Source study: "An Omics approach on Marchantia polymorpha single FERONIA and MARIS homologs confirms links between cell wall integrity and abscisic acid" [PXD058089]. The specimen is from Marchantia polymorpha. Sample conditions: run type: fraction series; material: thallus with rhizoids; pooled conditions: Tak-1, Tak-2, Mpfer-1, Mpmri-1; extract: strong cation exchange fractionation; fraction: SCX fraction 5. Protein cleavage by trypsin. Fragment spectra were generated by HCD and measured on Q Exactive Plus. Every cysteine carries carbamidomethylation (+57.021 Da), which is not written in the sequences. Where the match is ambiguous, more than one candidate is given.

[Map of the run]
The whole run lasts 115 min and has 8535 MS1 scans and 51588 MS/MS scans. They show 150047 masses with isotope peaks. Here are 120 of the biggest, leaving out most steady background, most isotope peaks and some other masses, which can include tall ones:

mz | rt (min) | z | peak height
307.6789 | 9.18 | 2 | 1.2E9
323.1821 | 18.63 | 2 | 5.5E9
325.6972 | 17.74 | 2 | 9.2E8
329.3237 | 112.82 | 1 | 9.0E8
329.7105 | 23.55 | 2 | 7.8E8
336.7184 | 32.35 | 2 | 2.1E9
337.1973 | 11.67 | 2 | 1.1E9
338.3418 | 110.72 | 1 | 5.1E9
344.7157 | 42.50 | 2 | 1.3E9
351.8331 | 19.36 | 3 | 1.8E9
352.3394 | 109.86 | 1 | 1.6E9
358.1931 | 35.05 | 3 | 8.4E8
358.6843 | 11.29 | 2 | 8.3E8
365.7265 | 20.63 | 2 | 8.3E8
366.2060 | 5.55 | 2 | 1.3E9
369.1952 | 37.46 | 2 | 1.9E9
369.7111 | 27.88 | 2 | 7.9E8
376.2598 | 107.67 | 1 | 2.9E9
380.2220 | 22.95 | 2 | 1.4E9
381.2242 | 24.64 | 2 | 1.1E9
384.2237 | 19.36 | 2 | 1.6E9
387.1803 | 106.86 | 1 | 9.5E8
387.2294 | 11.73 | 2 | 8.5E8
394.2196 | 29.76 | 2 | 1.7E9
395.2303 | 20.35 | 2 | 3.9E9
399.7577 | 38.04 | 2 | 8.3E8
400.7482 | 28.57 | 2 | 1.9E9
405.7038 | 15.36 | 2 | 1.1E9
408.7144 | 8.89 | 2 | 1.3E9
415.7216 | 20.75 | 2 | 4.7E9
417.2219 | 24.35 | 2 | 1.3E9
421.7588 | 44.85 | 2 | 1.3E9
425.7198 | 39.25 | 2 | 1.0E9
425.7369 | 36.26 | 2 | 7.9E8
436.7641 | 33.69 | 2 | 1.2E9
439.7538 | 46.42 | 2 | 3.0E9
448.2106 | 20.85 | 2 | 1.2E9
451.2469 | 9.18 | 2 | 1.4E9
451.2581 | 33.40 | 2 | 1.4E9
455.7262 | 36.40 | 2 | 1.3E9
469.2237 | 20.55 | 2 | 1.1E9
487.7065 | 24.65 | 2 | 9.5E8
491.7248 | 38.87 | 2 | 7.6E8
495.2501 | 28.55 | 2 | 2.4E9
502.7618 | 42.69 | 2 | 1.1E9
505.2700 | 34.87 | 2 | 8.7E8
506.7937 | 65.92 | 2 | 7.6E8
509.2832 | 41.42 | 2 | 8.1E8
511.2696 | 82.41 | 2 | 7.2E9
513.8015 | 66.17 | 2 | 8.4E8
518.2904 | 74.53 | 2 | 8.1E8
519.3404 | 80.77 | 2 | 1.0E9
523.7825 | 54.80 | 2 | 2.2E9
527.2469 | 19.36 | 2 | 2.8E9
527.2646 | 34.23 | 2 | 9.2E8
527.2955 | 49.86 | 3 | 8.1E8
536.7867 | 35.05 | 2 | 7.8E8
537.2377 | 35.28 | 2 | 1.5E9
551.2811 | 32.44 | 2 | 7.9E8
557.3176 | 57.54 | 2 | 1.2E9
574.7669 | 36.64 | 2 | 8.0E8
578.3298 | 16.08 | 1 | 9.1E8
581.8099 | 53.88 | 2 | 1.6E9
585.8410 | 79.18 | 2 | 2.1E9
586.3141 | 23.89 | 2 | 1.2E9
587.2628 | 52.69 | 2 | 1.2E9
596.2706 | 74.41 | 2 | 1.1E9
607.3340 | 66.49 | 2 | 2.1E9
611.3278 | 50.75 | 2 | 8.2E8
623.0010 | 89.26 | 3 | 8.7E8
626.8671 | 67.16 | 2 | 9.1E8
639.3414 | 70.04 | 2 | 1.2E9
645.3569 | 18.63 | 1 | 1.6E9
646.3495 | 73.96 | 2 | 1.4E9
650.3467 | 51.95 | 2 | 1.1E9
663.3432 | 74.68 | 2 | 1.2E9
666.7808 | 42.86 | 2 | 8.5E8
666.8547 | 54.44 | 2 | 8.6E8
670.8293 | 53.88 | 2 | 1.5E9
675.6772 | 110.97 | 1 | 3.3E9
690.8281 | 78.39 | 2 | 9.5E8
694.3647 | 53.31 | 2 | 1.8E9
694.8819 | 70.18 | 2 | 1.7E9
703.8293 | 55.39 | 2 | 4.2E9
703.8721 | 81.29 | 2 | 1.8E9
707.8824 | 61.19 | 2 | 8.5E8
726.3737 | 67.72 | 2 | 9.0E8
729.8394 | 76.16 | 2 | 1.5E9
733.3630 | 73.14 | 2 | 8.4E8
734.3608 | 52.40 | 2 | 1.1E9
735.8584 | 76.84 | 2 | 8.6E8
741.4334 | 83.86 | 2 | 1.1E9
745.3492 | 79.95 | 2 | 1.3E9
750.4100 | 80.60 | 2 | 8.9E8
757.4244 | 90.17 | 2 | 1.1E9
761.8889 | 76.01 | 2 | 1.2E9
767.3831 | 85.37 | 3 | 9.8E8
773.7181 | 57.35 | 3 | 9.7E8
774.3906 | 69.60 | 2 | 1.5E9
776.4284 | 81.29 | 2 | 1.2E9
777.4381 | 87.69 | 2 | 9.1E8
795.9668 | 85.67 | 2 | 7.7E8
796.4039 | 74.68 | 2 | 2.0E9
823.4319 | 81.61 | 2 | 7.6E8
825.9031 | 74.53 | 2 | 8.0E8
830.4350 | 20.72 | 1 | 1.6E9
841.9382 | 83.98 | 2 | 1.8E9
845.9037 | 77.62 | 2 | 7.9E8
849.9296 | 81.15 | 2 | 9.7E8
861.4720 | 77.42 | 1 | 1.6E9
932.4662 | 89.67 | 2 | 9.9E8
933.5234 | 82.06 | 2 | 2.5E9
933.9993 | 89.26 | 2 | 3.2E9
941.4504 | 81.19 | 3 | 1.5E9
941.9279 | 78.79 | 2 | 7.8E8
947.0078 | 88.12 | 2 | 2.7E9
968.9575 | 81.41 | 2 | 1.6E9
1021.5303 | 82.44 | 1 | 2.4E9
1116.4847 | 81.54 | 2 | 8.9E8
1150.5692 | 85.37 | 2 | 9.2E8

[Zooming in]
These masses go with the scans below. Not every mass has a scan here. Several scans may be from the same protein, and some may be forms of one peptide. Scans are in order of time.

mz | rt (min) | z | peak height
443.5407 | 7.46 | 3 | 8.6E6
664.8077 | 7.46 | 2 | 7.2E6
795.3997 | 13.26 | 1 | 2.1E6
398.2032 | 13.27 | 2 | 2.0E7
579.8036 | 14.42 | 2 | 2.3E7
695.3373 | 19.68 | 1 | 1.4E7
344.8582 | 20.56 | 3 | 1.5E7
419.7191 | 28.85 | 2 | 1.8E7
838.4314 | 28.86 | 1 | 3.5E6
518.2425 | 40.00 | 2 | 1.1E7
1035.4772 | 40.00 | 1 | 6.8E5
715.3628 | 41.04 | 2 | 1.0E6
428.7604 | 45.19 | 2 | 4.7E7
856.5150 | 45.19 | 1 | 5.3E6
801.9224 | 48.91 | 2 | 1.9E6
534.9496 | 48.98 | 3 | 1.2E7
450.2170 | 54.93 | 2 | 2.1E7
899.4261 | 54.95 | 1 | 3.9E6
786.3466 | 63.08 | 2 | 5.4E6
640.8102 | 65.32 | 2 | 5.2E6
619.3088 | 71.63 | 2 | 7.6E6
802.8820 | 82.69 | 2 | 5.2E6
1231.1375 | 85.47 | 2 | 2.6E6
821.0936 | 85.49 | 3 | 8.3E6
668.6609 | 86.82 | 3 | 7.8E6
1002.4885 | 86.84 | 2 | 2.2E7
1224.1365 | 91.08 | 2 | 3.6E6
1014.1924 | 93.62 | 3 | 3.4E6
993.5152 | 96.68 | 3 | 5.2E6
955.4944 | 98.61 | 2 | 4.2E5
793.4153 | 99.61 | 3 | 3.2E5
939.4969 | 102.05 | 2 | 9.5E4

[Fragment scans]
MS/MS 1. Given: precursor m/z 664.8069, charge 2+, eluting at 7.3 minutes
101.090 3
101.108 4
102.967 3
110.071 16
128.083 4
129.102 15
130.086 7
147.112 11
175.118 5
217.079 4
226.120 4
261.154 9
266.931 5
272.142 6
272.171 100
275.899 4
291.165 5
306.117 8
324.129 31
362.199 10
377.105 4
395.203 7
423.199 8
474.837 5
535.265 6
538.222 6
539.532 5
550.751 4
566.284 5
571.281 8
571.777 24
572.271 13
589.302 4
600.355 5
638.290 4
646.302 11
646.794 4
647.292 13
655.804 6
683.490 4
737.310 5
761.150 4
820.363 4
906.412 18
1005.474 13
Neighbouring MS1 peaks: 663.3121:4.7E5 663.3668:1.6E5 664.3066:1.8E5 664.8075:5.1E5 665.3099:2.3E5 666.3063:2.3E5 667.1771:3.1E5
Match: GEHVDQATETNK [high, 99%]
Protein: leucine--tRNA ligase (Mp_3g22600, A0AAF6B3N6)
Peaks accounted for:
ion	m/z
b_3	324.129
y_10(2+)	571.777
y_8	906.412
immonium H	110.071
y_1-18	129.102
y_9	1005.474
y_1	147.112
y_6-17	646.302
y_3	362.199
y_2	261.154
b_4	423.199
b_3-18	306.117
y_1-17	130.086
a_4	395.203
b_5	538.222
precursor-18(2+)	655.804
b_7	737.310
b_8-18	820.363
immonium K	101.108

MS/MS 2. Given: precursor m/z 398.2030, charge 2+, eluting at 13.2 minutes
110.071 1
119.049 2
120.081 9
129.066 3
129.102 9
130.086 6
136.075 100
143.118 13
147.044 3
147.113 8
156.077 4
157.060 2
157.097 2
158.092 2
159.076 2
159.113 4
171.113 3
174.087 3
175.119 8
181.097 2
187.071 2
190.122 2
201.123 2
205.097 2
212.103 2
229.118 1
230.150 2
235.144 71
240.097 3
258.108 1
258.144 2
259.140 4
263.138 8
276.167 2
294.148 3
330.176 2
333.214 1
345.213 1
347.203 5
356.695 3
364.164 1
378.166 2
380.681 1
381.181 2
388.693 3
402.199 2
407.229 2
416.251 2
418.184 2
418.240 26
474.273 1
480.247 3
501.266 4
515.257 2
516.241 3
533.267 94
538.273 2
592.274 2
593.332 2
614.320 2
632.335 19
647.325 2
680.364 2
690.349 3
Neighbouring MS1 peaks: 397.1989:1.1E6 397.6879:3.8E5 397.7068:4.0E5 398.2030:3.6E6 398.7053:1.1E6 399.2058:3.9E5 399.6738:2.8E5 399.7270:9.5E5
Match: YVDAATR [high, 99%]
Protein: leucine--tRNA ligase (Mp_3g22600, A0AAF6B3N6)
Peaks accounted for:
ion	m/z
immonium Y	136.075
y_5	533.267
a_2	235.144
y_4	418.240
y_6	632.335
b_2	263.138
y_1	175.119
y_3	347.203
y_2-17	259.140
y_5-17	516.241
y_2	276.167
internal-DA-28	159.076
y_5-18	515.257
b_3	378.166
y_1-17	158.092
y_3-17	330.176
internal-DA	187.071
y_6-18	614.320
internal-DAA	258.108

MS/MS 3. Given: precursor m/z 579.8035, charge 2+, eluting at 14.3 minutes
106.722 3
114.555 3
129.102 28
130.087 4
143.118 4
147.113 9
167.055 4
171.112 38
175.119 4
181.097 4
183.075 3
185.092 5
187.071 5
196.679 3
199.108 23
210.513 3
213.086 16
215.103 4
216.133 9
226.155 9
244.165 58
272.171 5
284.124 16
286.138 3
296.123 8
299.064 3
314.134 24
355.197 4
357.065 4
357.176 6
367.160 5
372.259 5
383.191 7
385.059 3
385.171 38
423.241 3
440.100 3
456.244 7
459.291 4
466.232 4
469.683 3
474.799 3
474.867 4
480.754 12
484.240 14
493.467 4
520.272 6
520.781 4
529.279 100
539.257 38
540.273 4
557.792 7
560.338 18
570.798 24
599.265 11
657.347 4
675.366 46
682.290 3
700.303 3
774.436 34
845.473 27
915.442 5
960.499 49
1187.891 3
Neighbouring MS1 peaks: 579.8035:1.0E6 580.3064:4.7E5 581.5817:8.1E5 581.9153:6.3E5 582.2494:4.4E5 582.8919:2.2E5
Match: TPDAVDTSKPK [high, 99%]
Protein: leucine--tRNA ligase (Mp_3g22600, A0AAF6B3N6)
Peaks accounted for:
ion	m/z
y_10(2+)	529.279
y_2	244.165
y_9	960.499
y_6	675.366
a_2	171.112
b_4	385.171
y_7	774.436
y_1-18	129.102
y_8	845.473
b_3	314.134
precursor-18(2+)	570.798
b_2	199.108
y_5	560.338
internal-PD	213.086
internal-PDA	284.124
b_5	484.240
y_9(2+)	480.754
b_6	599.265
y_2-18	226.155
y_1	147.113
internal-SK	216.133
b_3-18	296.123
internal-PDAV	383.191
a_5	456.244
a_4	357.176
y_10-18(2+)	520.272
internal-DA	187.071
b_9	915.442
internal-PD-28	185.092
b_4-18	367.160
y_3	372.259
y_1-17	130.087
internal-VD	215.103
y_4	459.291
b_2-18	181.097
b_5-18	466.232
a_3	286.138
y_8(2+)	423.241

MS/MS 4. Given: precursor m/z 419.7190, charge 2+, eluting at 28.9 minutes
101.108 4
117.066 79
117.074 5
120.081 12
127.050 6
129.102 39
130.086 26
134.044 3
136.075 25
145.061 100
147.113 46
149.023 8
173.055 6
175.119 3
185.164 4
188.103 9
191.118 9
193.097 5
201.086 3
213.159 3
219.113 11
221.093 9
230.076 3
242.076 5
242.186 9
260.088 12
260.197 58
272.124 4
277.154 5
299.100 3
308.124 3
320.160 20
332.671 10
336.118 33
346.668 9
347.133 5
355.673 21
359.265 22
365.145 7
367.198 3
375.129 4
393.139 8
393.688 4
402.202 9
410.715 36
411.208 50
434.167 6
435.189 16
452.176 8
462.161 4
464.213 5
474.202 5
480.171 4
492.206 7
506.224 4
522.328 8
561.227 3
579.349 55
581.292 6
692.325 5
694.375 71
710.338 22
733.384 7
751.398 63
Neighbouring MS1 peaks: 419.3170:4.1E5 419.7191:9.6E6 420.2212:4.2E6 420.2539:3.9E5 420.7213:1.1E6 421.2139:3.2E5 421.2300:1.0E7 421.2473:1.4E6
Match: SGDGYVLK [high, 99%]
Protein: leucine--tRNA ligase (Mp_3g22600, A0AAF6B3N6)
Peaks accounted for:
ion	m/z
b_2	145.061
a_2	117.066
y_6	694.375
y_7	751.398
y_2	260.197
y_5	579.349
precursor-17(2+)	411.208
y_1	147.113
y_1-18	129.102
precursor-18(2+)	410.715
internal-DGY	336.118
y_1-17	130.086
immonium Y	136.075
y_3	359.265
internal-GYV	320.160
internal-DGYV	435.189
b_3	260.088
y_2-18	242.186
internal-GY	221.093
y_4	522.328
a_5	452.176
internal-GDGY	393.139
y_7-18	733.384
b_2-18	127.050
internal-GD	173.055
b_3-18	242.076
b_7	692.325
internal-GY-28	193.097
immonium K	101.108
b_5-18	462.161
b_5	480.171
internal-VL-28	185.164
y_7-18(2+)	367.198
b_6-18	561.227
internal-GDG	230.076
b_4-18	299.100
internal-VL	213.159

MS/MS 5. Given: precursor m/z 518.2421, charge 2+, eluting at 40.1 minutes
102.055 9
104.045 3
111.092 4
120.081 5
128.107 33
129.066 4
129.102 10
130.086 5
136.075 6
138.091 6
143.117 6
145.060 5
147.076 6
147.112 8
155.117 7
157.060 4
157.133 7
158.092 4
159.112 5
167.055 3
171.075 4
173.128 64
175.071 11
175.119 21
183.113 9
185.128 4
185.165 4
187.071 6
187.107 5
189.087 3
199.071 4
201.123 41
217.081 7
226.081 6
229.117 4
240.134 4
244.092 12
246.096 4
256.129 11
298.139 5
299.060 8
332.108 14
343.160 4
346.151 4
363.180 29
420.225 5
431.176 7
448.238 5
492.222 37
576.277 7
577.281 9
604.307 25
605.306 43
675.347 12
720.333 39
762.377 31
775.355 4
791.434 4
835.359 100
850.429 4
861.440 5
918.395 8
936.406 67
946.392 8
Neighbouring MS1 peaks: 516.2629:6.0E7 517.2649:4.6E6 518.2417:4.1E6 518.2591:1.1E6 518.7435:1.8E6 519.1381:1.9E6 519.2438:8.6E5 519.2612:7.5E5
Match: VTDDIEGMR [high, 99%]
Protein: leucine--tRNA ligase (Mp_3g22600, A0AAF6B3N6)
Peaks accounted for:
ion	m/z
y_7	835.359
y_8	936.406
a_2	173.128
y_5	605.306
b_2	201.123
y_6	720.333
y_4	492.222
y_3	363.180
y_1	175.119
internal-TDD	332.108
b_2-18	183.113
immonium E	102.055
y_8-18	918.395
internal-TD	217.081
b_4	431.176
internal-EG	187.071
b_3-18	298.139
internal-DI	229.117
y_3-17	346.151
internal-TD-18	199.071
y_1-17	158.092
internal-TD-28	189.087

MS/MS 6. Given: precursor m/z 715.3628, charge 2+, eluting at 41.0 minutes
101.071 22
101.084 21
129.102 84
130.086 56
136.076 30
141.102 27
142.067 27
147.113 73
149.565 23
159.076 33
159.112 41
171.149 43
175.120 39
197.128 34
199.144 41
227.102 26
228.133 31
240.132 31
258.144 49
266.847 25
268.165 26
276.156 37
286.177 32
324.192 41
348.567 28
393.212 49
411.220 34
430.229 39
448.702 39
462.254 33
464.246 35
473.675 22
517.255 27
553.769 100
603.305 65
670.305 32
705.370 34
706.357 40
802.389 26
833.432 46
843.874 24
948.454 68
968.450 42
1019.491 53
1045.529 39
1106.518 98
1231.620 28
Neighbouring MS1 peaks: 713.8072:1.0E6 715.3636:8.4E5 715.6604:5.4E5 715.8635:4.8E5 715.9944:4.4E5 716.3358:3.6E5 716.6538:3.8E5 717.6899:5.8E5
Match: [-17.0265]-QIVSADQKDSVEK [high, 99%]
Protein: leucine--tRNA ligase (Mp_3g22600, A0AAF6B3N6)
Peaks accounted for:
ion	m/z
y_10(2+)	553.769
y_10	1106.518
y_1-18	129.102
y_1	147.113
y_8	948.454
y_11(2+)	603.305
y_1-17	130.086
y_9	1019.491
b_4-18	393.212
y_2-18	258.144
y_7	833.432
b_9	968.450
b_3	324.192
precursor-18(2+)	706.357
internal-KDSV	430.229
y_2	276.156
b_5-18	464.246
b_4	411.220
y_6	705.370
a_2	197.128
internal-SA	159.076
y_4	462.254
immonium Q	101.071

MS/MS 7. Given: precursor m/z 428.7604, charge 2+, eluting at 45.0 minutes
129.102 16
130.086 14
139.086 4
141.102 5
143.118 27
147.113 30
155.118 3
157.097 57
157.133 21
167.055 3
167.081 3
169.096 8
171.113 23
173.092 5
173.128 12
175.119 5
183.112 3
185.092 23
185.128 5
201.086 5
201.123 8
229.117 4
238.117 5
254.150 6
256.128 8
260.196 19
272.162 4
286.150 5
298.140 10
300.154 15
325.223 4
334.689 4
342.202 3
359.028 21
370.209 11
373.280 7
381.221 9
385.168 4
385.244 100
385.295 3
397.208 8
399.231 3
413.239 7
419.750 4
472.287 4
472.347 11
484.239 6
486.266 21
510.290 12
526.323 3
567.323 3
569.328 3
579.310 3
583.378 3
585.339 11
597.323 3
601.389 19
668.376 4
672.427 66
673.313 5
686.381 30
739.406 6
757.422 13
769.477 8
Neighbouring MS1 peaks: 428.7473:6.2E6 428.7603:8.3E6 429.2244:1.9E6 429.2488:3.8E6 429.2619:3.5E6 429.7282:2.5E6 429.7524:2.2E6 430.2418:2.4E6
Match: SPAEVILK [high, 99%]
Protein: 6-phosphogluconate dehydrogenase NADP-binding domain-containing protein (AXG93_2175s1280, A0A176W809)
Peaks accounted for:
ion	m/z
y_7(2+)	385.244
y_6	672.427
a_2	157.097
y_1	147.113
b_2	185.092
y_2	260.196
y_5	601.389
y_1-18	129.102
internal-AEV	300.154
y_1-17	130.086
internal-PAEVI	510.290
y_4	472.347
internal-PAE	298.140
internal-PA	169.096
internal-PAEV	397.208
y_7	769.477
internal-EV-28	201.123
b_3	256.128
y_3	373.280
internal-AEVI	413.239
b_5	484.239
b_3-18	238.117
internal-AE	201.086
internal-AE-28	173.092
internal-PA-28	141.102
internal-EV	229.117
b_4	385.168
precursor-18(2+)	419.750
b_6	597.323
y_5-18	583.378
internal-EVI	342.202
a_6	569.328
b_2-18	167.081
b_6-18	579.310

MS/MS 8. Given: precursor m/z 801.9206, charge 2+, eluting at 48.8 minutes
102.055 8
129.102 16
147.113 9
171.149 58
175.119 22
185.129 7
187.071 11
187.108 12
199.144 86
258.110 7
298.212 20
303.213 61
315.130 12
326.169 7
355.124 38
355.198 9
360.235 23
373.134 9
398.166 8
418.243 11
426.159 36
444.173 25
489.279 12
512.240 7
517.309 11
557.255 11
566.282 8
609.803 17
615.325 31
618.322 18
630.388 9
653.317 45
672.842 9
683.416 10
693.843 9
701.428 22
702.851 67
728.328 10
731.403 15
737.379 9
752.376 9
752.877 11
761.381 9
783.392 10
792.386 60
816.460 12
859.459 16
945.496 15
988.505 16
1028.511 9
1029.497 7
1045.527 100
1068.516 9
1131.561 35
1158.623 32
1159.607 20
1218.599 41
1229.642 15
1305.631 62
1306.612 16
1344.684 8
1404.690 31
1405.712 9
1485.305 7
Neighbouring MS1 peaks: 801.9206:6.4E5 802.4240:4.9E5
Match: VVVSSGEEDALVDKR [high, 99%]
Protein: leucine--tRNA ligase (Mp_3g22600, A0AAF6B3N6)
Peaks accounted for:
ion	m/z
b_2	199.144
y_13(2+)	702.851
y_12	1305.631
y_2	303.213
a_2	171.149
y_12(2+)	653.317
y_11	1218.599
y_10	1131.561
y_13	1404.690
y_1	175.119
y_6	701.428
b_3	298.212
y_11(2+)	609.803
y_8	945.496
y_7	816.460
internal-VS	187.108
y_3	418.243
y_4	517.309
y_14(2+) M+1	752.877
y_6-18	683.416
y_14(2+)	752.376
y_13-18(2+)	693.843
b_11-18	1068.516
y_5	630.388
y_10(2+)	566.282
immonium E	102.055
internal-AL	185.129
Likely co-fragmented peptide: EGADALGEQLEEGRK, charge 2, m/z 801.39; its peaks: y_1 147.113, b_2 187.071, b_3 258.110, y_3 360.235, b_4 373.134, b_5 444.173, y_4 489.279, b_6 557.255, y_5 618.322, y_6 731.403, y_7 859.459, y_8 988.505, y_9 1045.527, y_11 1229.642

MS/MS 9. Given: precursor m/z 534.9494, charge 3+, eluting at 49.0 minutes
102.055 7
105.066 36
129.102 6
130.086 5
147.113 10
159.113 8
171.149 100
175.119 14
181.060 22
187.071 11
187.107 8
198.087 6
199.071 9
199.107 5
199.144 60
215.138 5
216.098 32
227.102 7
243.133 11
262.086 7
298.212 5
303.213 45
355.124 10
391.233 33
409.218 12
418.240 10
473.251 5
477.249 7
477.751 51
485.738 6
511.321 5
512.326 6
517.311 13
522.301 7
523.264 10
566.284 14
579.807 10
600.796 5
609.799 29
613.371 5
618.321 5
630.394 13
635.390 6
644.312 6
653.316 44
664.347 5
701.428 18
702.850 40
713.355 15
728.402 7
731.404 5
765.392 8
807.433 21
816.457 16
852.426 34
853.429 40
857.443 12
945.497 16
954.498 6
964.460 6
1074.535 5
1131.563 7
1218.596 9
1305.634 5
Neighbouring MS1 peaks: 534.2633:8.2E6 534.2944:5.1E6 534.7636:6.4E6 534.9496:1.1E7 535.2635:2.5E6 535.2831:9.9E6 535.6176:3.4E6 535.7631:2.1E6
The same neutral mass as scan 8, at another charge and at about the same time. Recurring here: scan 8's y_8, y_10, y_10(2+), y_11, y_11(2+), y_12, y_12(2+) and y_13(2+).
Match: VVVSSGEEDALVDKR [high, 99%]
Protein: leucine--tRNA ligase (Mp_3g22600, A0AAF6B3N6)
Peaks accounted for:
ion	m/z
a_2	171.149
b_2	199.144
y_2	303.213
y_12(2+)	653.316
y_13(2+)	702.850
y_11(2+)	609.799
y_6	701.428
y_7	816.457
y_8	945.497
y_10(2+)	566.284
y_1	175.119
y_5	630.394
y_4	517.311
internal-GE	187.071
y_3	418.240
y_11	1218.596
internal-VS	187.107
internal-VS-28	159.113
y_10	1131.563
immonium E	102.055
y_12-18(2+)	644.312
y_12	1305.634
y_11-18(2+)	600.796
b_3	298.212
y_9	1074.535
y_5-17	613.371
y_8(2+)	473.251

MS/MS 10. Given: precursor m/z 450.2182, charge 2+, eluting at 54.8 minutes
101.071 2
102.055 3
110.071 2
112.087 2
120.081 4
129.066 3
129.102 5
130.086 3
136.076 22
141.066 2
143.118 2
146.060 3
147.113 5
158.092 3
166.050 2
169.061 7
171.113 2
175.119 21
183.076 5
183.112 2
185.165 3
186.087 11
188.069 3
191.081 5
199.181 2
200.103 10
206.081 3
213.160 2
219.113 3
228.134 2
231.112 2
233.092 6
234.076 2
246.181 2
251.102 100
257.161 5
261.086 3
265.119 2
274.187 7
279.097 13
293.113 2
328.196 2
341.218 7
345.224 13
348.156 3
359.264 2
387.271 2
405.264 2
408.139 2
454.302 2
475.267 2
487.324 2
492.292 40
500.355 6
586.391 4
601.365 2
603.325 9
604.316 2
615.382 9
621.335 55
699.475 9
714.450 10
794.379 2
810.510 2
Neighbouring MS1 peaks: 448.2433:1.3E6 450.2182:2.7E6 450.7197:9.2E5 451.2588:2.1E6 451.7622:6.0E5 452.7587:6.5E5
Match: DYEFAVR [high, 99%]
Protein: leucine--tRNA ligase (Mp_3g22600, A0AAF6B3N6)
Peaks accounted for:
ion	m/z
a_2	251.102
y_5	621.335
y_4	492.292
immonium Y	136.076
y_1	175.119
y_3	345.224
b_2	279.097
y_5-18	603.325
y_2	274.187
y_2-17	257.161
immonium F	120.081
b_2-18	261.086
immonium E	102.055
y_1-17	158.092
internal-FA	219.113
internal-EFA	348.156
internal-YE-28	265.119
y_3-17	328.196
b_3	408.139
internal-AV	171.113
immonium R-17	112.087
y_4-17	475.267
internal-AV-28	143.118
internal-YE	293.113

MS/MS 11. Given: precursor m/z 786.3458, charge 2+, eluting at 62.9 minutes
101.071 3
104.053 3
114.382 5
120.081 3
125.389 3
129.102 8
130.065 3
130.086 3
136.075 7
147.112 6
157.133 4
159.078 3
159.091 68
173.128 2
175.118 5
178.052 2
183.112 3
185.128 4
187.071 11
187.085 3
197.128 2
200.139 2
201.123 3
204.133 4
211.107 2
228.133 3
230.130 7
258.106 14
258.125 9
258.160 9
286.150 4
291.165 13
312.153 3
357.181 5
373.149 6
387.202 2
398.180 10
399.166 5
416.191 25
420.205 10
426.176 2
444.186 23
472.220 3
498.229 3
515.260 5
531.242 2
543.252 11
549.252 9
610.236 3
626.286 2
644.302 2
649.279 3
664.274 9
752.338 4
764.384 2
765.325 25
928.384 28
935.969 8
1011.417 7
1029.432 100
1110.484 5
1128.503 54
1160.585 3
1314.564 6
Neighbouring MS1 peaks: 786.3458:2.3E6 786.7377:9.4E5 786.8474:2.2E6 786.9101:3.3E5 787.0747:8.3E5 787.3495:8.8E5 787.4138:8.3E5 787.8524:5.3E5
Match: ADAWVTYTDEESGK [high, 99%]
Protein: leucine--tRNA ligase (Mp_3g22600, A0AAF6B3N6)
Peaks accounted for:
ion	m/z
y_9	1029.432
immonium W	159.091
y_10	1128.503
y_8	928.384
y_7	765.325
a_4	416.191
b_4	444.186
b_3	258.106
y_3	291.165
b_5	543.252
b_2	187.071
y_4	420.205
internal-AW	258.125
y_6	664.274
y_5	549.252
y_1-18	129.102
y_9-18	1011.417
immonium Y	136.075
internal-DAW	373.149
y_1	147.112
y_11	1314.564
a_5	515.260
y_10-18	1110.484
y_2	204.133
internal-VT-18	183.112
internal-VT	201.123
internal-DAWV	472.220
y_1-17	130.086
a_2	159.078
y_11-17(2+)	649.279
b_4-18	426.176
y_5-18	531.242
internal-WVT	387.202
b_6	644.302
internal-VT-28	173.128
b_6-18	626.286

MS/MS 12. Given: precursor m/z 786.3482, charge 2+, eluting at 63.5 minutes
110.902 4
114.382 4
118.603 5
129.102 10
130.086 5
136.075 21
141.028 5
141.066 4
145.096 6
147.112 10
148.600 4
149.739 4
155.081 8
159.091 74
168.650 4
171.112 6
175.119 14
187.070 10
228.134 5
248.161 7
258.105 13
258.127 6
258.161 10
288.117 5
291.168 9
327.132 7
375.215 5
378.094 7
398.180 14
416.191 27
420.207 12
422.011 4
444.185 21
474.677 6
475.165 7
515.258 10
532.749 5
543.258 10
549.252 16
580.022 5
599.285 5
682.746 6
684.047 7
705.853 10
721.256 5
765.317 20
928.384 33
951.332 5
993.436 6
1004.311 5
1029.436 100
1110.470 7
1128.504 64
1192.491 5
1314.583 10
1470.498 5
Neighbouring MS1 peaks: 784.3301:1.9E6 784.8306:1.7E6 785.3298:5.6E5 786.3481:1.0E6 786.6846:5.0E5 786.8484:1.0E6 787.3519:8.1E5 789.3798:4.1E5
The same precursor as scan 11. Shared peaks include scan 11's y_3, y_4, y_5, y_7, y_8, y_9, y_10 and y_11.
Match: ADAWVTYTDEESGK [high, 99%]
Protein: leucine--tRNA ligase (Mp_3g22600, A0AAF6B3N6)
Peaks accounted for:
ion	m/z
y_9	1029.436
immonium W	159.091
y_10	1128.504
y_8	928.384
a_4	416.191
immonium Y	136.075
b_4	444.185
y_7	765.317
y_5	549.252
b_3	258.105
y_4	420.207
b_5	543.258
a_5	515.258
y_11	1314.583
b_2	187.070
y_1	147.112
y_1-18	129.102
y_3	291.168
internal-TDEE	475.165
y_1-17	130.086

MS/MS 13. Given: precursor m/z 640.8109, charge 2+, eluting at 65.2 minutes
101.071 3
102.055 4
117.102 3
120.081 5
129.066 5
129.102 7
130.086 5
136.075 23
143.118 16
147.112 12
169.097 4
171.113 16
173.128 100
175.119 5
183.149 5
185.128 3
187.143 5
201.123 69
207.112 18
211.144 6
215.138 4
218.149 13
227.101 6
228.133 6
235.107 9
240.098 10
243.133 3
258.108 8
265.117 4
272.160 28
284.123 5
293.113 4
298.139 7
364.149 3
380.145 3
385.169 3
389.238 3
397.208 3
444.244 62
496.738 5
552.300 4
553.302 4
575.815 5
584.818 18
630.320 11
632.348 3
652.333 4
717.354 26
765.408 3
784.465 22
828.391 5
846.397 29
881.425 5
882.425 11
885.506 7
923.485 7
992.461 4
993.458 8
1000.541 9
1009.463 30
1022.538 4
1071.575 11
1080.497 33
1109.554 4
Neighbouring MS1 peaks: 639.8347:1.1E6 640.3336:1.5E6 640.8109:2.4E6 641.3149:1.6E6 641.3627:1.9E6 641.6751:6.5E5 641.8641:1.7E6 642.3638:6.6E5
Match: SLAYESWPEAK [high, 99%]
Protein: leucine--tRNA ligase (Mp_3g22600, A0AAF6B3N6)
Peaks accounted for:
ion	m/z
a_2	173.128
b_2	201.123
y_4	444.244
y_9	1080.497
y_8	1009.463
y_7	846.397
b_3	272.160
y_6	717.354
immonium Y	136.075
internal-AY-28	207.112
y_2	218.149
y_1	147.112
y_5	630.320
internal-AY	235.107
y_1-18	129.102
internal-PEA	298.139
internal-PE	227.101
y_7-18	828.391
y_1-17	130.086
immonium E	102.055
internal-YE-28	265.117
internal-YE	293.113
internal-YES	380.145
internal-AYE	364.149
internal-LA	185.128
Likely co-fragmented peptide: LPADTPLLTGQR, charge 2, m/z 641.36; its peaks: y_1 175.119, b_2 211.144, b_4 397.208, y_7 784.465, y_9 1000.541, y_10 1071.575

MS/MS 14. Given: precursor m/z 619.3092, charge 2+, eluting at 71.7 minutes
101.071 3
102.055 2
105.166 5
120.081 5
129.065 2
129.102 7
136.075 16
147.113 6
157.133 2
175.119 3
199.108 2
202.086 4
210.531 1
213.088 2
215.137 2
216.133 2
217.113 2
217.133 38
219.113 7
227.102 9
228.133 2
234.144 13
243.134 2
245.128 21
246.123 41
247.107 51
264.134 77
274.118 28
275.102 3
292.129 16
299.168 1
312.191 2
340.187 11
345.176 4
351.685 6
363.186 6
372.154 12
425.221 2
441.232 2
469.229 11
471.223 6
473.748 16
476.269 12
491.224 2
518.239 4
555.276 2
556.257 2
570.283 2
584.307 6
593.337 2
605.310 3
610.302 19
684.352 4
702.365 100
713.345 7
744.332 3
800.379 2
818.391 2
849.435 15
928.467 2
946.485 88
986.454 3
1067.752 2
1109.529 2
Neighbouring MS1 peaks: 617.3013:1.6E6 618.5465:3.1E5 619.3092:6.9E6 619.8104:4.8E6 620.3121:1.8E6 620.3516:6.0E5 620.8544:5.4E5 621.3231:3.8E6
Match: QYPFPEIESK [high, 99%]
Protein: leucine--tRNA ligase (Mp_3g22600, A0AAF6B3N6)
Peaks accounted for:
ion	m/z
y_6	702.365
y_8	946.485
a_2	264.134
internal-PF-28	217.133
b_2-18	274.118
internal-PF	245.128
precursor-18(2+)	610.302
y_8(2+)	473.748
b_2	292.129
immonium Y	136.075
y_7	849.435
y_2	234.144
y_4	476.269
b_3-17	372.154
internal-PEIE	469.229
internal-PEI	340.187
internal-PE	227.102
internal-PFPEIE	713.345
y_1-18	129.102
internal-PFPE	471.223
y_3	363.186
internal-PFPEI	584.307
y_1	147.113
y_6(2+)	351.685
immonium F	120.081
y_3-18	345.176
b_4-18	518.239
y_6-18	684.352
b_2-17	275.102
b_8-18	986.454
y_5	605.310
a_1	101.071
b_6-18	744.332
internal-PEIES	556.257
y_8-18	928.467
y_7(2+)	425.221
immonium E	102.055
internal-EI	243.134
y_9(2+)	555.276
y_2-18	216.133
internal-PE-28	199.108
internal-EI-28	215.137

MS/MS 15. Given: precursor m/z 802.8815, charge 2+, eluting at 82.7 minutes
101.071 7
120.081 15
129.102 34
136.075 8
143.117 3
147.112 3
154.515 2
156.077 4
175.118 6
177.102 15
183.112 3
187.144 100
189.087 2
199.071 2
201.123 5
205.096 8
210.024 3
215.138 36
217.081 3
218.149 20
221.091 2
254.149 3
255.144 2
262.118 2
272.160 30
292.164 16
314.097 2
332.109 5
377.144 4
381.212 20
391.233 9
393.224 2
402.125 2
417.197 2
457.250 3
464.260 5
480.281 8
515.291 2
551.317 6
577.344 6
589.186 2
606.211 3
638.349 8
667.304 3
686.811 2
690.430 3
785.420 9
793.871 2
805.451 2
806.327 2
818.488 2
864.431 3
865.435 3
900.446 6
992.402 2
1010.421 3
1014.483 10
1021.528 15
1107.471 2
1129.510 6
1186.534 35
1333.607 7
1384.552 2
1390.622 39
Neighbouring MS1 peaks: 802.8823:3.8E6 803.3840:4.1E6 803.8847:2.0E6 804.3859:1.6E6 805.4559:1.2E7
Match: TLGFGDNDFSAVYKA [high, 99%]
Protein: 6-phosphogluconate dehydrogenase NADP-binding domain-containing protein (AXG93_2175s1280, A0A176W809)
Peaks accounted for:
ion	m/z
a_2	187.144
y_13	1390.622
b_2	215.138
y_11	1186.534
b_3	272.160
y_3	381.212
y_2	218.149
internal-YK	292.164
immonium F	120.081
internal-GF-28	177.102
y_9	1014.483
internal-VYK	391.233
y_7	785.420
immonium Y	136.075
y_6	638.349
internal-GF	205.096
y_4	480.281
y_12	1333.607
y_5	551.317
y_8	900.446
y_10	1129.510
y_2-17	201.123
internal-NDF	377.144
y_12(2+)	667.304
b_3-18	254.149
internal-GFG	262.118
y_13-18(2+)	686.811
internal-GDND	402.125
b_11-18	1107.471
precursor-18(2+)	793.871

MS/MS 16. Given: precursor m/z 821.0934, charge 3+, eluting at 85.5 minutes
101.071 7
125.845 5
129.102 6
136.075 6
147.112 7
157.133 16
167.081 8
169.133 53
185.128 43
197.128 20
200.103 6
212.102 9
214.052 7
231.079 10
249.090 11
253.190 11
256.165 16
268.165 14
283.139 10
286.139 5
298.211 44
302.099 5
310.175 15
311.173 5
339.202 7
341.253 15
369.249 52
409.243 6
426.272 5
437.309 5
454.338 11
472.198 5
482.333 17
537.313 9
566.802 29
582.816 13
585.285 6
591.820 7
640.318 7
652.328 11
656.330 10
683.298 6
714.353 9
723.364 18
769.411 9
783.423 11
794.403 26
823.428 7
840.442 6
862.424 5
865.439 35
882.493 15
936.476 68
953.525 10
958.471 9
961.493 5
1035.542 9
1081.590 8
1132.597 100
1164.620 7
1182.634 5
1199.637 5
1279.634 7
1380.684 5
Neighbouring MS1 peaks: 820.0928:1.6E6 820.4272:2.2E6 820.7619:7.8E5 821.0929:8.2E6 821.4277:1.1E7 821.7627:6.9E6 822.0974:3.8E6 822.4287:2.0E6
Match: LALALGDEVAQTM[+15.9949]PVAAAANEVYK [high, 99%]
Protein: 6-phosphogluconate dehydrogenase NADP-binding domain-containing protein (AXG93_2175s1280, A0A176W809)
Peaks accounted for:
ion	m/z
y_11	1132.597
y_9	936.476
internal-PV-28	169.133
b_4	369.249
b_3	298.211
b_2	185.128
y_8	865.439
y_11(2+)	566.802
y_7	794.403
internal-PV	197.128
y_6	723.364
b_5	482.333
a_2	157.133
internal-ALA	256.165
b_9	882.493
y_2	310.175
a_4	341.253
internal-PVA	268.165
y_5	652.328
internal-TM[+15.9949]	249.090
a_5	454.338
b_8	783.423
internal-TM[+15.9949]-18	231.079
b_10	953.525
y_10	1035.542
b_11	1081.590
immonium Q	101.071
y_1	147.112
internal-PVAA	339.202
b_12-18	1164.620
y_12	1279.634
y_12(2+)	640.318
y_1-18	129.102
internal-AQ	200.103
y_3	409.243
immonium Y	136.075
y_13	1380.684
internal-LGD	286.139
internal-GDE	302.099
b_12	1182.634

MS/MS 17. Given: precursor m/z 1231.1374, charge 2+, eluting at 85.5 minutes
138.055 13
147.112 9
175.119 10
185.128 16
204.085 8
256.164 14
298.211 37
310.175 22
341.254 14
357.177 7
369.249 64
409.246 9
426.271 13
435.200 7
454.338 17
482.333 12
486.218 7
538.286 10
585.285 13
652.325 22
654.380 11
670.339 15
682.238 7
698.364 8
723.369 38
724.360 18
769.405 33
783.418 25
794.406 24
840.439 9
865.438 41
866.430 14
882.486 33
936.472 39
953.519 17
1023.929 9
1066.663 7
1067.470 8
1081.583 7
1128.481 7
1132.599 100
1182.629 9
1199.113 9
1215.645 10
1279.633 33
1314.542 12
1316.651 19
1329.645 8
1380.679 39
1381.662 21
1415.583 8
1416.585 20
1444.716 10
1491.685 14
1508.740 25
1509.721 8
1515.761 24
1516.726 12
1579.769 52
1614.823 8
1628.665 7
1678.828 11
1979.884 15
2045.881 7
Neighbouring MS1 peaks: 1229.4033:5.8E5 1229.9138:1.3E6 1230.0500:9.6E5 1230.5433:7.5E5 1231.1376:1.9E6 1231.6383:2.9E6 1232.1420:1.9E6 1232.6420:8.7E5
Same neutral mass as scan 16, in a different charge state and at about the same time. Recurring here: that scan's y_5, y_6, y_7, y_8, y_9, y_11, y_12 and y_13.
Match: LALALGDEVAQTM[+15.9949]PVAAAANEVYK [high, 99%]
Protein: 6-phosphogluconate dehydrogenase NADP-binding domain-containing protein (AXG93_2175s1280, A0A176W809)
Peaks accounted for:
ion	m/z
y_11	1132.599
b_4	369.249
y_15	1579.769
y_8	865.438
y_9	936.472
y_13	1380.679
y_6	723.369
b_3	298.211
b_9	882.486
y_12	1279.633
y_14	1508.740
b_8	783.418
y_7	794.406
y_2	310.175
y_5	652.325
b_10	953.519
a_5	454.338
b_2	185.128
internal-ALA	256.164
a_4	341.254
b_5	482.333
b_7	654.380
y_16	1678.828
y_4	538.286
y_3	409.246
y_1	147.112
b_12	1182.629
internal-ALGD	357.177
b_11	1081.583

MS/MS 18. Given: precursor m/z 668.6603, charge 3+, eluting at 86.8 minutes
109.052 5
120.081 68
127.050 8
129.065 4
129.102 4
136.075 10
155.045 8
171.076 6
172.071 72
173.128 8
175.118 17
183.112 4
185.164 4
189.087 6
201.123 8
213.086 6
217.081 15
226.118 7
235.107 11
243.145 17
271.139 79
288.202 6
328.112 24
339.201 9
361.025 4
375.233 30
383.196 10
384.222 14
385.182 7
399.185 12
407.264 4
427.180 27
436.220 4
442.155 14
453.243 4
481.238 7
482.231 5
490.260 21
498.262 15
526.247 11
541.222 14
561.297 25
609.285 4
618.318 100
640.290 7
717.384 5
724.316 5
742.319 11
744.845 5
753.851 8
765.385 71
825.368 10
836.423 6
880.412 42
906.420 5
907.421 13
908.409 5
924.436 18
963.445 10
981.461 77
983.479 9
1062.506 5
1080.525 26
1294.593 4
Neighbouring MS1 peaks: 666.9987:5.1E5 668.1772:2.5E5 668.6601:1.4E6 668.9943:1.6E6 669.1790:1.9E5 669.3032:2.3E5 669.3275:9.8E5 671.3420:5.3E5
Match: GNVINPDDVVTDFGADSLR [high, 99%]
Protein: leucine--tRNA ligase (Mp_3g22600, A0AAF6B3N6)
Peaks accounted for:
ion	m/z
y_6	618.318
b_3	271.139
y_9	981.461
b_2	172.071
y_7	765.385
immonium F	120.081
y_8	880.412
y_3	375.233
internal-PDDV	427.180
y_10	1080.525
y_5	561.297
internal-PDD	328.112
y_4	490.260
b_9	924.436
a_3	243.145
y_1	175.118
b_5	498.262
internal-TD	217.081
internal-NPDD	442.155
b_4	384.222
internal-PDDVV	526.247
b_8	825.368
y_7(2+)	383.196
y_9-18	963.445
internal-VT-28	173.128
y_14(2+)	753.851
b_2-17	155.045
internal-VT	201.123
b_5-17	481.238
y_2	288.202
internal-TD-28	189.087
internal-PD	213.086
b_9-18	906.420
y_14-18(2+)	744.845
y_9-18(2+)	482.231
internal-GA	129.065
internal-VT-18	183.112

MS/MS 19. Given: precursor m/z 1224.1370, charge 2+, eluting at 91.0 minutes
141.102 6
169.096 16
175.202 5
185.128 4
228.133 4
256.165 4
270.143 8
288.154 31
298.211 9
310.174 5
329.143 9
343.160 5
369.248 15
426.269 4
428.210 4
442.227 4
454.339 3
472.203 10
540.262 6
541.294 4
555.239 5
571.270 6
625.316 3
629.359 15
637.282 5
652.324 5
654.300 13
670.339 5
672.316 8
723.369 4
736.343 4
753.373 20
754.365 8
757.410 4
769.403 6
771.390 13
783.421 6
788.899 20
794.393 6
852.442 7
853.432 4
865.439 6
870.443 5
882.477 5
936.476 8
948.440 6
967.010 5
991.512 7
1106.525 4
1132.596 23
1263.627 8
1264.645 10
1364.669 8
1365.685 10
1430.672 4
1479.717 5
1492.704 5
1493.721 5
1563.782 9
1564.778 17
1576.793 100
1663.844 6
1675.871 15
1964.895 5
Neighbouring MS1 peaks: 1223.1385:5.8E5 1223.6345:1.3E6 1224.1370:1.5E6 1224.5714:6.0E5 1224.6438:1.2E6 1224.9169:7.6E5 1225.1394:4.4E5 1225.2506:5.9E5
Match: LALALGDEVAQ[+0.9840]TMPVAAAANEVYK isolated at M+1 [fairly high, 90%]
Protein: 6-phosphogluconate dehydrogenase NADP-binding domain-containing protein (AXG93_2175s1280, A0A176W809)
Peaks accounted for:
ion	m/z
y_11	1132.596
y_15	1564.778
b_4	369.248
b_16-18	1563.782
b_3	298.211
y_9	936.476
y_13	1364.669
y_12	1263.627
b_8	783.421
y_16	1663.844
y_8	865.439
y_7	794.393
b_9	882.477
y_14	1493.721
y_5	652.324
y_19	1964.895
y_2	310.174
internal-NEV	343.160
b_2	185.128
y_6	723.369
internal-ALA	256.165
Likely co-fragmented peptide: VNDLETVVPPYLDSFGAPSAQVK, charge 2, m/z 1223.63; its peaks: b_3 329.143, b_4 442.227, b_5 571.270, y_6 629.359, b_6 672.316, b_7 771.390, y_10 991.512, y_15 1576.793, y_16 1675.871

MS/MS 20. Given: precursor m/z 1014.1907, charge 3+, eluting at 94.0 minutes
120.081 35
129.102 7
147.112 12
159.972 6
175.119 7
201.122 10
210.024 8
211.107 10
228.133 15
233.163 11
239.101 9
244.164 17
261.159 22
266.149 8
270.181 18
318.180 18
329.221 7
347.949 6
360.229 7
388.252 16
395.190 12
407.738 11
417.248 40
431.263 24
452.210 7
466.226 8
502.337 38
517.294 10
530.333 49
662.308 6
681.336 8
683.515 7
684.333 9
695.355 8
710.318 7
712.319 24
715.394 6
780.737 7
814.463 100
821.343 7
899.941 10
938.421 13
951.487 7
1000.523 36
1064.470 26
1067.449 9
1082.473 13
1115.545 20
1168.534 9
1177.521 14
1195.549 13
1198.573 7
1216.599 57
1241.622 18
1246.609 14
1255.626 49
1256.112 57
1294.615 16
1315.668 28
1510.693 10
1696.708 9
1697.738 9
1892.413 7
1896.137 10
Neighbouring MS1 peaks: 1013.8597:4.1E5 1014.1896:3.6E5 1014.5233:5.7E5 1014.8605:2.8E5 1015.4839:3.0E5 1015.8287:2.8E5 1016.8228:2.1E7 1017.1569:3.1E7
Match: FLVGIPPAEGPYPEGSLVTDGEPSLEQLK isolated at M+1 [fairly high, 90%]
Protein: leucine--tRNA ligase (Mp_3g22600, A0AAF6B3N6)
Peaks accounted for:
ion	m/z
y_7	814.463
y_11	1216.599
y_24(2+)	1255.626
b_5	530.333
b_4	417.248
a_5	502.337
y_9	1000.523
immonium F	120.081
y_12	1315.668
b_2	261.159
y_10	1115.545
internal-LVG	270.181
y_3	388.252
y_24-18(2+)	1246.609
internal-PPAE	395.190
y_1	147.112
y_7(2+)	407.738
a_2	233.163
y_17(2+)	899.941
internal-SL	201.122
y_4	517.294
internal-PPA	266.149
y_11-18	1198.573
b_3	360.229
y_1-18	129.102
internal-PPAEG	452.210

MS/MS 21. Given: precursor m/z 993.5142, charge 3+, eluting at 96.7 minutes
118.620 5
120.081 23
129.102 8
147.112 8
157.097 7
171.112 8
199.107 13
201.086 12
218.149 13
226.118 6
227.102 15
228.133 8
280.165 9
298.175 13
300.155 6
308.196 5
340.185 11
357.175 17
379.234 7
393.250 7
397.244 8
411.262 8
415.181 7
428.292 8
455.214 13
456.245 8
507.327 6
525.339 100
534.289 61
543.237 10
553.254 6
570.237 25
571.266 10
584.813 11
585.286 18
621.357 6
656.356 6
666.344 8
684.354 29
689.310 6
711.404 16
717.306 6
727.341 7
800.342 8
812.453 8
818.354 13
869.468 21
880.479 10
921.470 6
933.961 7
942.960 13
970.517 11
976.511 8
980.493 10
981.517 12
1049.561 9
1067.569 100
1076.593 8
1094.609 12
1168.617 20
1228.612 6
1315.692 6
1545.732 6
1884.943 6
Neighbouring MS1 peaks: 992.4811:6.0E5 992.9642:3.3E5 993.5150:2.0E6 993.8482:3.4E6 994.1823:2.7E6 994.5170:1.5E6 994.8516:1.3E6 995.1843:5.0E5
Match: GVAEVDLPVTLPEIDDFTPTGTGEPPLAK [high, 99%]
Protein: leucine--tRNA ligase (Mp_3g22600, A0AAF6B3N6)
Peaks accounted for:
ion	m/z
y_5	525.339
y_11	1067.569
y_11(2+)	534.289
b_7	684.354
internal-PEIDD	570.237
immonium F	120.081
y_9	869.468
y_12	1168.617
b_4	357.175
y_7	711.404
internal-PE	227.102
internal-TP	199.107
y_2	218.149
y_18(2+)	942.960
internal-PVT	298.175
internal-PEID	455.214
internal-AE	201.086
b_10	981.517
b_11	1094.609
y_10	970.517
y_12(2+)	584.813
internal-LPE	340.185
b_9	880.479
b_6	571.266
internal-PTGTGE	543.237
y_11-18	1049.561
internal-PVT-18	280.165
b_3	228.133
b_5	456.245
a_2	129.102
y_1	147.112
y_8	812.453
internal-VA	171.112
b_11-18	1076.593
b_7-18	666.344
y_4-17	411.262
y_4	428.292
internal-PPLA	379.234
b_2	157.097
y_18-18(2+)	933.961
internal-AEVD	415.181
internal-PEIDDF	717.306
a_7	656.356
y_18	1884.943
y_15	1545.732
b_6-18	553.254
y_13	1315.692
internal-VAE	300.155
internal-PPL	308.196

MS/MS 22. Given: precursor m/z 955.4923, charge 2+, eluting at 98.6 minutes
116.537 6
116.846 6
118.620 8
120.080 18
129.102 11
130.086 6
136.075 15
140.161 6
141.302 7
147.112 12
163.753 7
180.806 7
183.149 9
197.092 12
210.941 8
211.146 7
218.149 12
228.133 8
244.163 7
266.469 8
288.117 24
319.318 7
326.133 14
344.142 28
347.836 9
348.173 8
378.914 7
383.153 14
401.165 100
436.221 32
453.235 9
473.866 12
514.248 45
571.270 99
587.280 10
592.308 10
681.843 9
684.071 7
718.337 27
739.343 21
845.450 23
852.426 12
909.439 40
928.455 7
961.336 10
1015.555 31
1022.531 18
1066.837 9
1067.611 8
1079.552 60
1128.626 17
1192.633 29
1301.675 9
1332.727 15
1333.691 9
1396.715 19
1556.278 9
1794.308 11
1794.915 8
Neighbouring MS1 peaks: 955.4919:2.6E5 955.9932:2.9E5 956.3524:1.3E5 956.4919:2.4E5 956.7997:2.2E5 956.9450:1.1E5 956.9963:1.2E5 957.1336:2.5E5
Match: [+42.0106]-ATEGLGFLGLGIM[+15.9949]GVAM[+15.9949]AK [high, 99%]
Protein: 6-phosphogluconate dehydrogenase NADP-binding domain-containing protein (AXG93_2175s1280, A0A176W809)
Peaks accounted for:
ion	m/z
b_4	401.165
b_6	571.270
y_11	1079.552
b_5	514.248
y_9	909.439
y_4	436.221
y_11-64	1015.555
y_12	1192.633
b_3	344.142
b_7	718.337
internal-TEG	288.117
y_9-64	845.450
y_7	739.343
y_14	1396.715
immonium F	120.080
y_10	1022.531
y_14-64	1332.727
b_4-18	383.153
b_3-18	326.133
y_8	852.426
y_1	147.112
y_2	218.149
b_2-18	197.092
y_1-18	129.102
y_6	592.308
internal-GLG	228.133
y_1-17	130.086

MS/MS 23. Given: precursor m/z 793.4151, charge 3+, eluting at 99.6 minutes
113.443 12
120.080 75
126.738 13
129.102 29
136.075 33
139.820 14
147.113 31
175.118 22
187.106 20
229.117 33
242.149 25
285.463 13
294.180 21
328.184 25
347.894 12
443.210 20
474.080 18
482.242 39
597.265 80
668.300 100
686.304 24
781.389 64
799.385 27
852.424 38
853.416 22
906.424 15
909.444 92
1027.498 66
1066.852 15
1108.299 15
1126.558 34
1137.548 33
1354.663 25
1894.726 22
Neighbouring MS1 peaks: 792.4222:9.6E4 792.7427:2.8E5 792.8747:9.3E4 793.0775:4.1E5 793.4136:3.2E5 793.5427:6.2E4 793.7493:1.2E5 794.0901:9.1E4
Match: AGLSQNDLLDVLDLGAIAN[+0.9840]GMFK isolated at M+2 [fairly high, 90%]
Protein: 6-phosphogluconate dehydrogenase NADP-binding domain-containing protein (AXG93_2175s1280, A0A176W809)
Peaks accounted for:
ion	m/z
y_6	668.300
y_9	909.444
y_5	597.265
immonium F	120.080
b_10	1027.498
y_7	781.389
y_4	482.242
y_8	852.424
b_11	1126.558
y_11	1137.548
internal-DL	229.117
y_1	147.113
y_1-18	129.102
b_8	799.385
b_13	1354.663
b_3	242.149
internal-LDV	328.184
b_7	686.304
y_2	294.180
internal-DVLD	443.210

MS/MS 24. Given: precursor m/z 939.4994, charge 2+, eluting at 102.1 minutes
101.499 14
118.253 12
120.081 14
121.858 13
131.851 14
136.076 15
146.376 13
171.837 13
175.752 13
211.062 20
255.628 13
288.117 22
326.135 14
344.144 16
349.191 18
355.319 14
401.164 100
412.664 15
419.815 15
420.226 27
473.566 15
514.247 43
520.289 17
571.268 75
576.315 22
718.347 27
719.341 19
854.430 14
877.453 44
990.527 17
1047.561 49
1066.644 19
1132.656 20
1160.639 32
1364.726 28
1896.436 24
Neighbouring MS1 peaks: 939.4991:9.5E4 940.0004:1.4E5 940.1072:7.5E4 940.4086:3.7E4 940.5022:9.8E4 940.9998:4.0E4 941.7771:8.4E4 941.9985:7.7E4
Compared with scan 22, the neutral mass is about 31.99 Da lighter. Recurring here: scan 22's b_3, b_4, b_5 and b_6. Shifted by that mass: that scan's y_9 to 877.453, y_11 to 1047.561, y_12 to 1160.639, y_14 to 1364.726.
Match: [+42.0106]-ATEGLGFLGLGIMGVAMAK [high, 99%]
Protein: 6-phosphogluconate dehydrogenase NADP-binding domain-containing protein (AXG93_2175s1280, A0A176W809)
Peaks accounted for:
ion	m/z
b_4	401.164
b_6	571.268
y_11	1047.561
y_9	877.453
b_5	514.247
y_12	1160.639
y_14	1364.726
y_4	420.226
y_6	576.315
internal-TEG	288.117
y_3	349.191
b_3	344.144
immonium F	120.081
b_3-18	326.135

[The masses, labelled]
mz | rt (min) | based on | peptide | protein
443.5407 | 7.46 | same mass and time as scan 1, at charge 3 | GEHVDQATETNK | leucine--tRNA ligase (A0AAF6B3N6)
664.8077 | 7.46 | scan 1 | GEHVDQATETNK | leucine--tRNA ligase (A0AAF6B3N6)
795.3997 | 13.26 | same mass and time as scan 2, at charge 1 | YVDAATR | leucine--tRNA ligase (A0AAF6B3N6)
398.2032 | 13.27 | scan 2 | YVDAATR | leucine--tRNA ligase (A0AAF6B3N6)
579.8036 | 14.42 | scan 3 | TPDAVDTSKPK | leucine--tRNA ligase (A0AAF6B3N6)
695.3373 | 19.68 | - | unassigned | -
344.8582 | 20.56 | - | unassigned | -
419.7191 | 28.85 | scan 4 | SGDGYVLK | leucine--tRNA ligase (A0AAF6B3N6)
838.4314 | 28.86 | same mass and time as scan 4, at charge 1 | SGDGYVLK | leucine--tRNA ligase (A0AAF6B3N6)
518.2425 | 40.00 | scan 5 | VTDDIEGMR | leucine--tRNA ligase (A0AAF6B3N6)
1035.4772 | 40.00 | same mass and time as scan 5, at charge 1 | VTDDIEGMR | leucine--tRNA ligase (A0AAF6B3N6)
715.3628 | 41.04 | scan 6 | [-17.0265]-QIVSADQKDSVEK | leucine--tRNA ligase (A0AAF6B3N6)
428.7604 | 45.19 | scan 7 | SPAEVILK | 6-phosphogluconate dehydrogenase NADP-binding domain-containing protein (A0A176W809)
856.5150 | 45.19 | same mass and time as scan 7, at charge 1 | SPAEVILK | 6-phosphogluconate dehydrogenase NADP-binding domain-containing protein (A0A176W809)
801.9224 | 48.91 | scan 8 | VVVSSGEEDALVDKR | leucine--tRNA ligase (A0AAF6B3N6)
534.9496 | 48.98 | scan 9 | VVVSSGEEDALVDKR | leucine--tRNA ligase (A0AAF6B3N6)
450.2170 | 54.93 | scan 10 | DYEFAVR | leucine--tRNA ligase (A0AAF6B3N6)
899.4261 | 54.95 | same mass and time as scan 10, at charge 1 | DYEFAVR | leucine--tRNA ligase (A0AAF6B3N6)
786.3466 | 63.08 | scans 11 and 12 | ADAWVTYTDEESGK | leucine--tRNA ligase (A0AAF6B3N6)
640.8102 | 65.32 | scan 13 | SLAYESWPEAK | leucine--tRNA ligase (A0AAF6B3N6)
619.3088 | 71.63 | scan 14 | QYPFPEIESK | leucine--tRNA ligase (A0AAF6B3N6)
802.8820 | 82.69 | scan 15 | TLGFGDNDFSAVYKA | 6-phosphogluconate dehydrogenase NADP-binding domain-containing protein (A0A176W809)
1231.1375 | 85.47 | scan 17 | LALALGDEVAQTM[+15.9949]PVAAAANEVYK | 6-phosphogluconate dehydrogenase NADP-binding domain-containing protein (A0A176W809)
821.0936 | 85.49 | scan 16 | LALALGDEVAQTM[+15.9949]PVAAAANEVYK | 6-phosphogluconate dehydrogenase NADP-binding domain-containing protein (A0A176W809)
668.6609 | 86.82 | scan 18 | GNVINPDDVVTDFGADSLR | leucine--tRNA ligase (A0AAF6B3N6)
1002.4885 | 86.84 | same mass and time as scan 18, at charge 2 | GNVINPDDVVTDFGADSLR | leucine--tRNA ligase (A0AAF6B3N6)
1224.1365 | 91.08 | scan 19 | LALALGDEVAQ[+0.9840]TMPVAAAANEVYK isolated at M+1 | 6-phosphogluconate dehydrogenase NADP-binding domain-containing protein (A0A176W809)
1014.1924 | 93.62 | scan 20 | FLVGIPPAEGPYPEGSLVTDGEPSLEQLK isolated at M+1 | leucine--tRNA ligase (A0AAF6B3N6)
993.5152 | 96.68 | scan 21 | GVAEVDLPVTLPEIDDFTPTGTGEPPLAK | leucine--tRNA ligase (A0AAF6B3N6)
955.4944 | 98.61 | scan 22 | [+42.0106]-ATEGLGFLGLGIM[+15.9949]GVAM[+15.9949]AK | 6-phosphogluconate dehydrogenase NADP-binding domain-containing protein (A0A176W809)
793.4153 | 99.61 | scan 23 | AGLSQNDLLDVLDLGAIAN[+0.9840]GMFK isolated at M+2 | 6-phosphogluconate dehydrogenase NADP-binding domain-containing protein (A0A176W809)
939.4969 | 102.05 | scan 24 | [+42.0106]-ATEGLGFLGLGIMGVAMAK | 6-phosphogluconate dehydrogenase NADP-binding domain-containing protein (A0A176W809)

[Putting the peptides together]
- Scans 1, 2, 3, 4, 5, 6, 8, 9, 10, 11, 12, 13, 14, 18, 20 and 21: 14 peptides of leucine--tRNA ligase (Mp_3g22600, A0AAF6B3N6). These scans cover residues 127-138, 141-150, 163-173, 414-433, 491-497, 504-518, 596-638, 765-772, 791-809, 842-870, 879-887 and 940-950 of its 1019 residues.
- Scans 7, 15, 16, 17, 19, 22, 23 and 24: 5 peptides of 6-phosphogluconate dehydrogenase NADP-binding domain-containing protein (AXG93_2175s1280, A0A176W809). These scans cover residues 2-20, 52-59, 197-219, 245-268 and 272-286 of its 291 residues.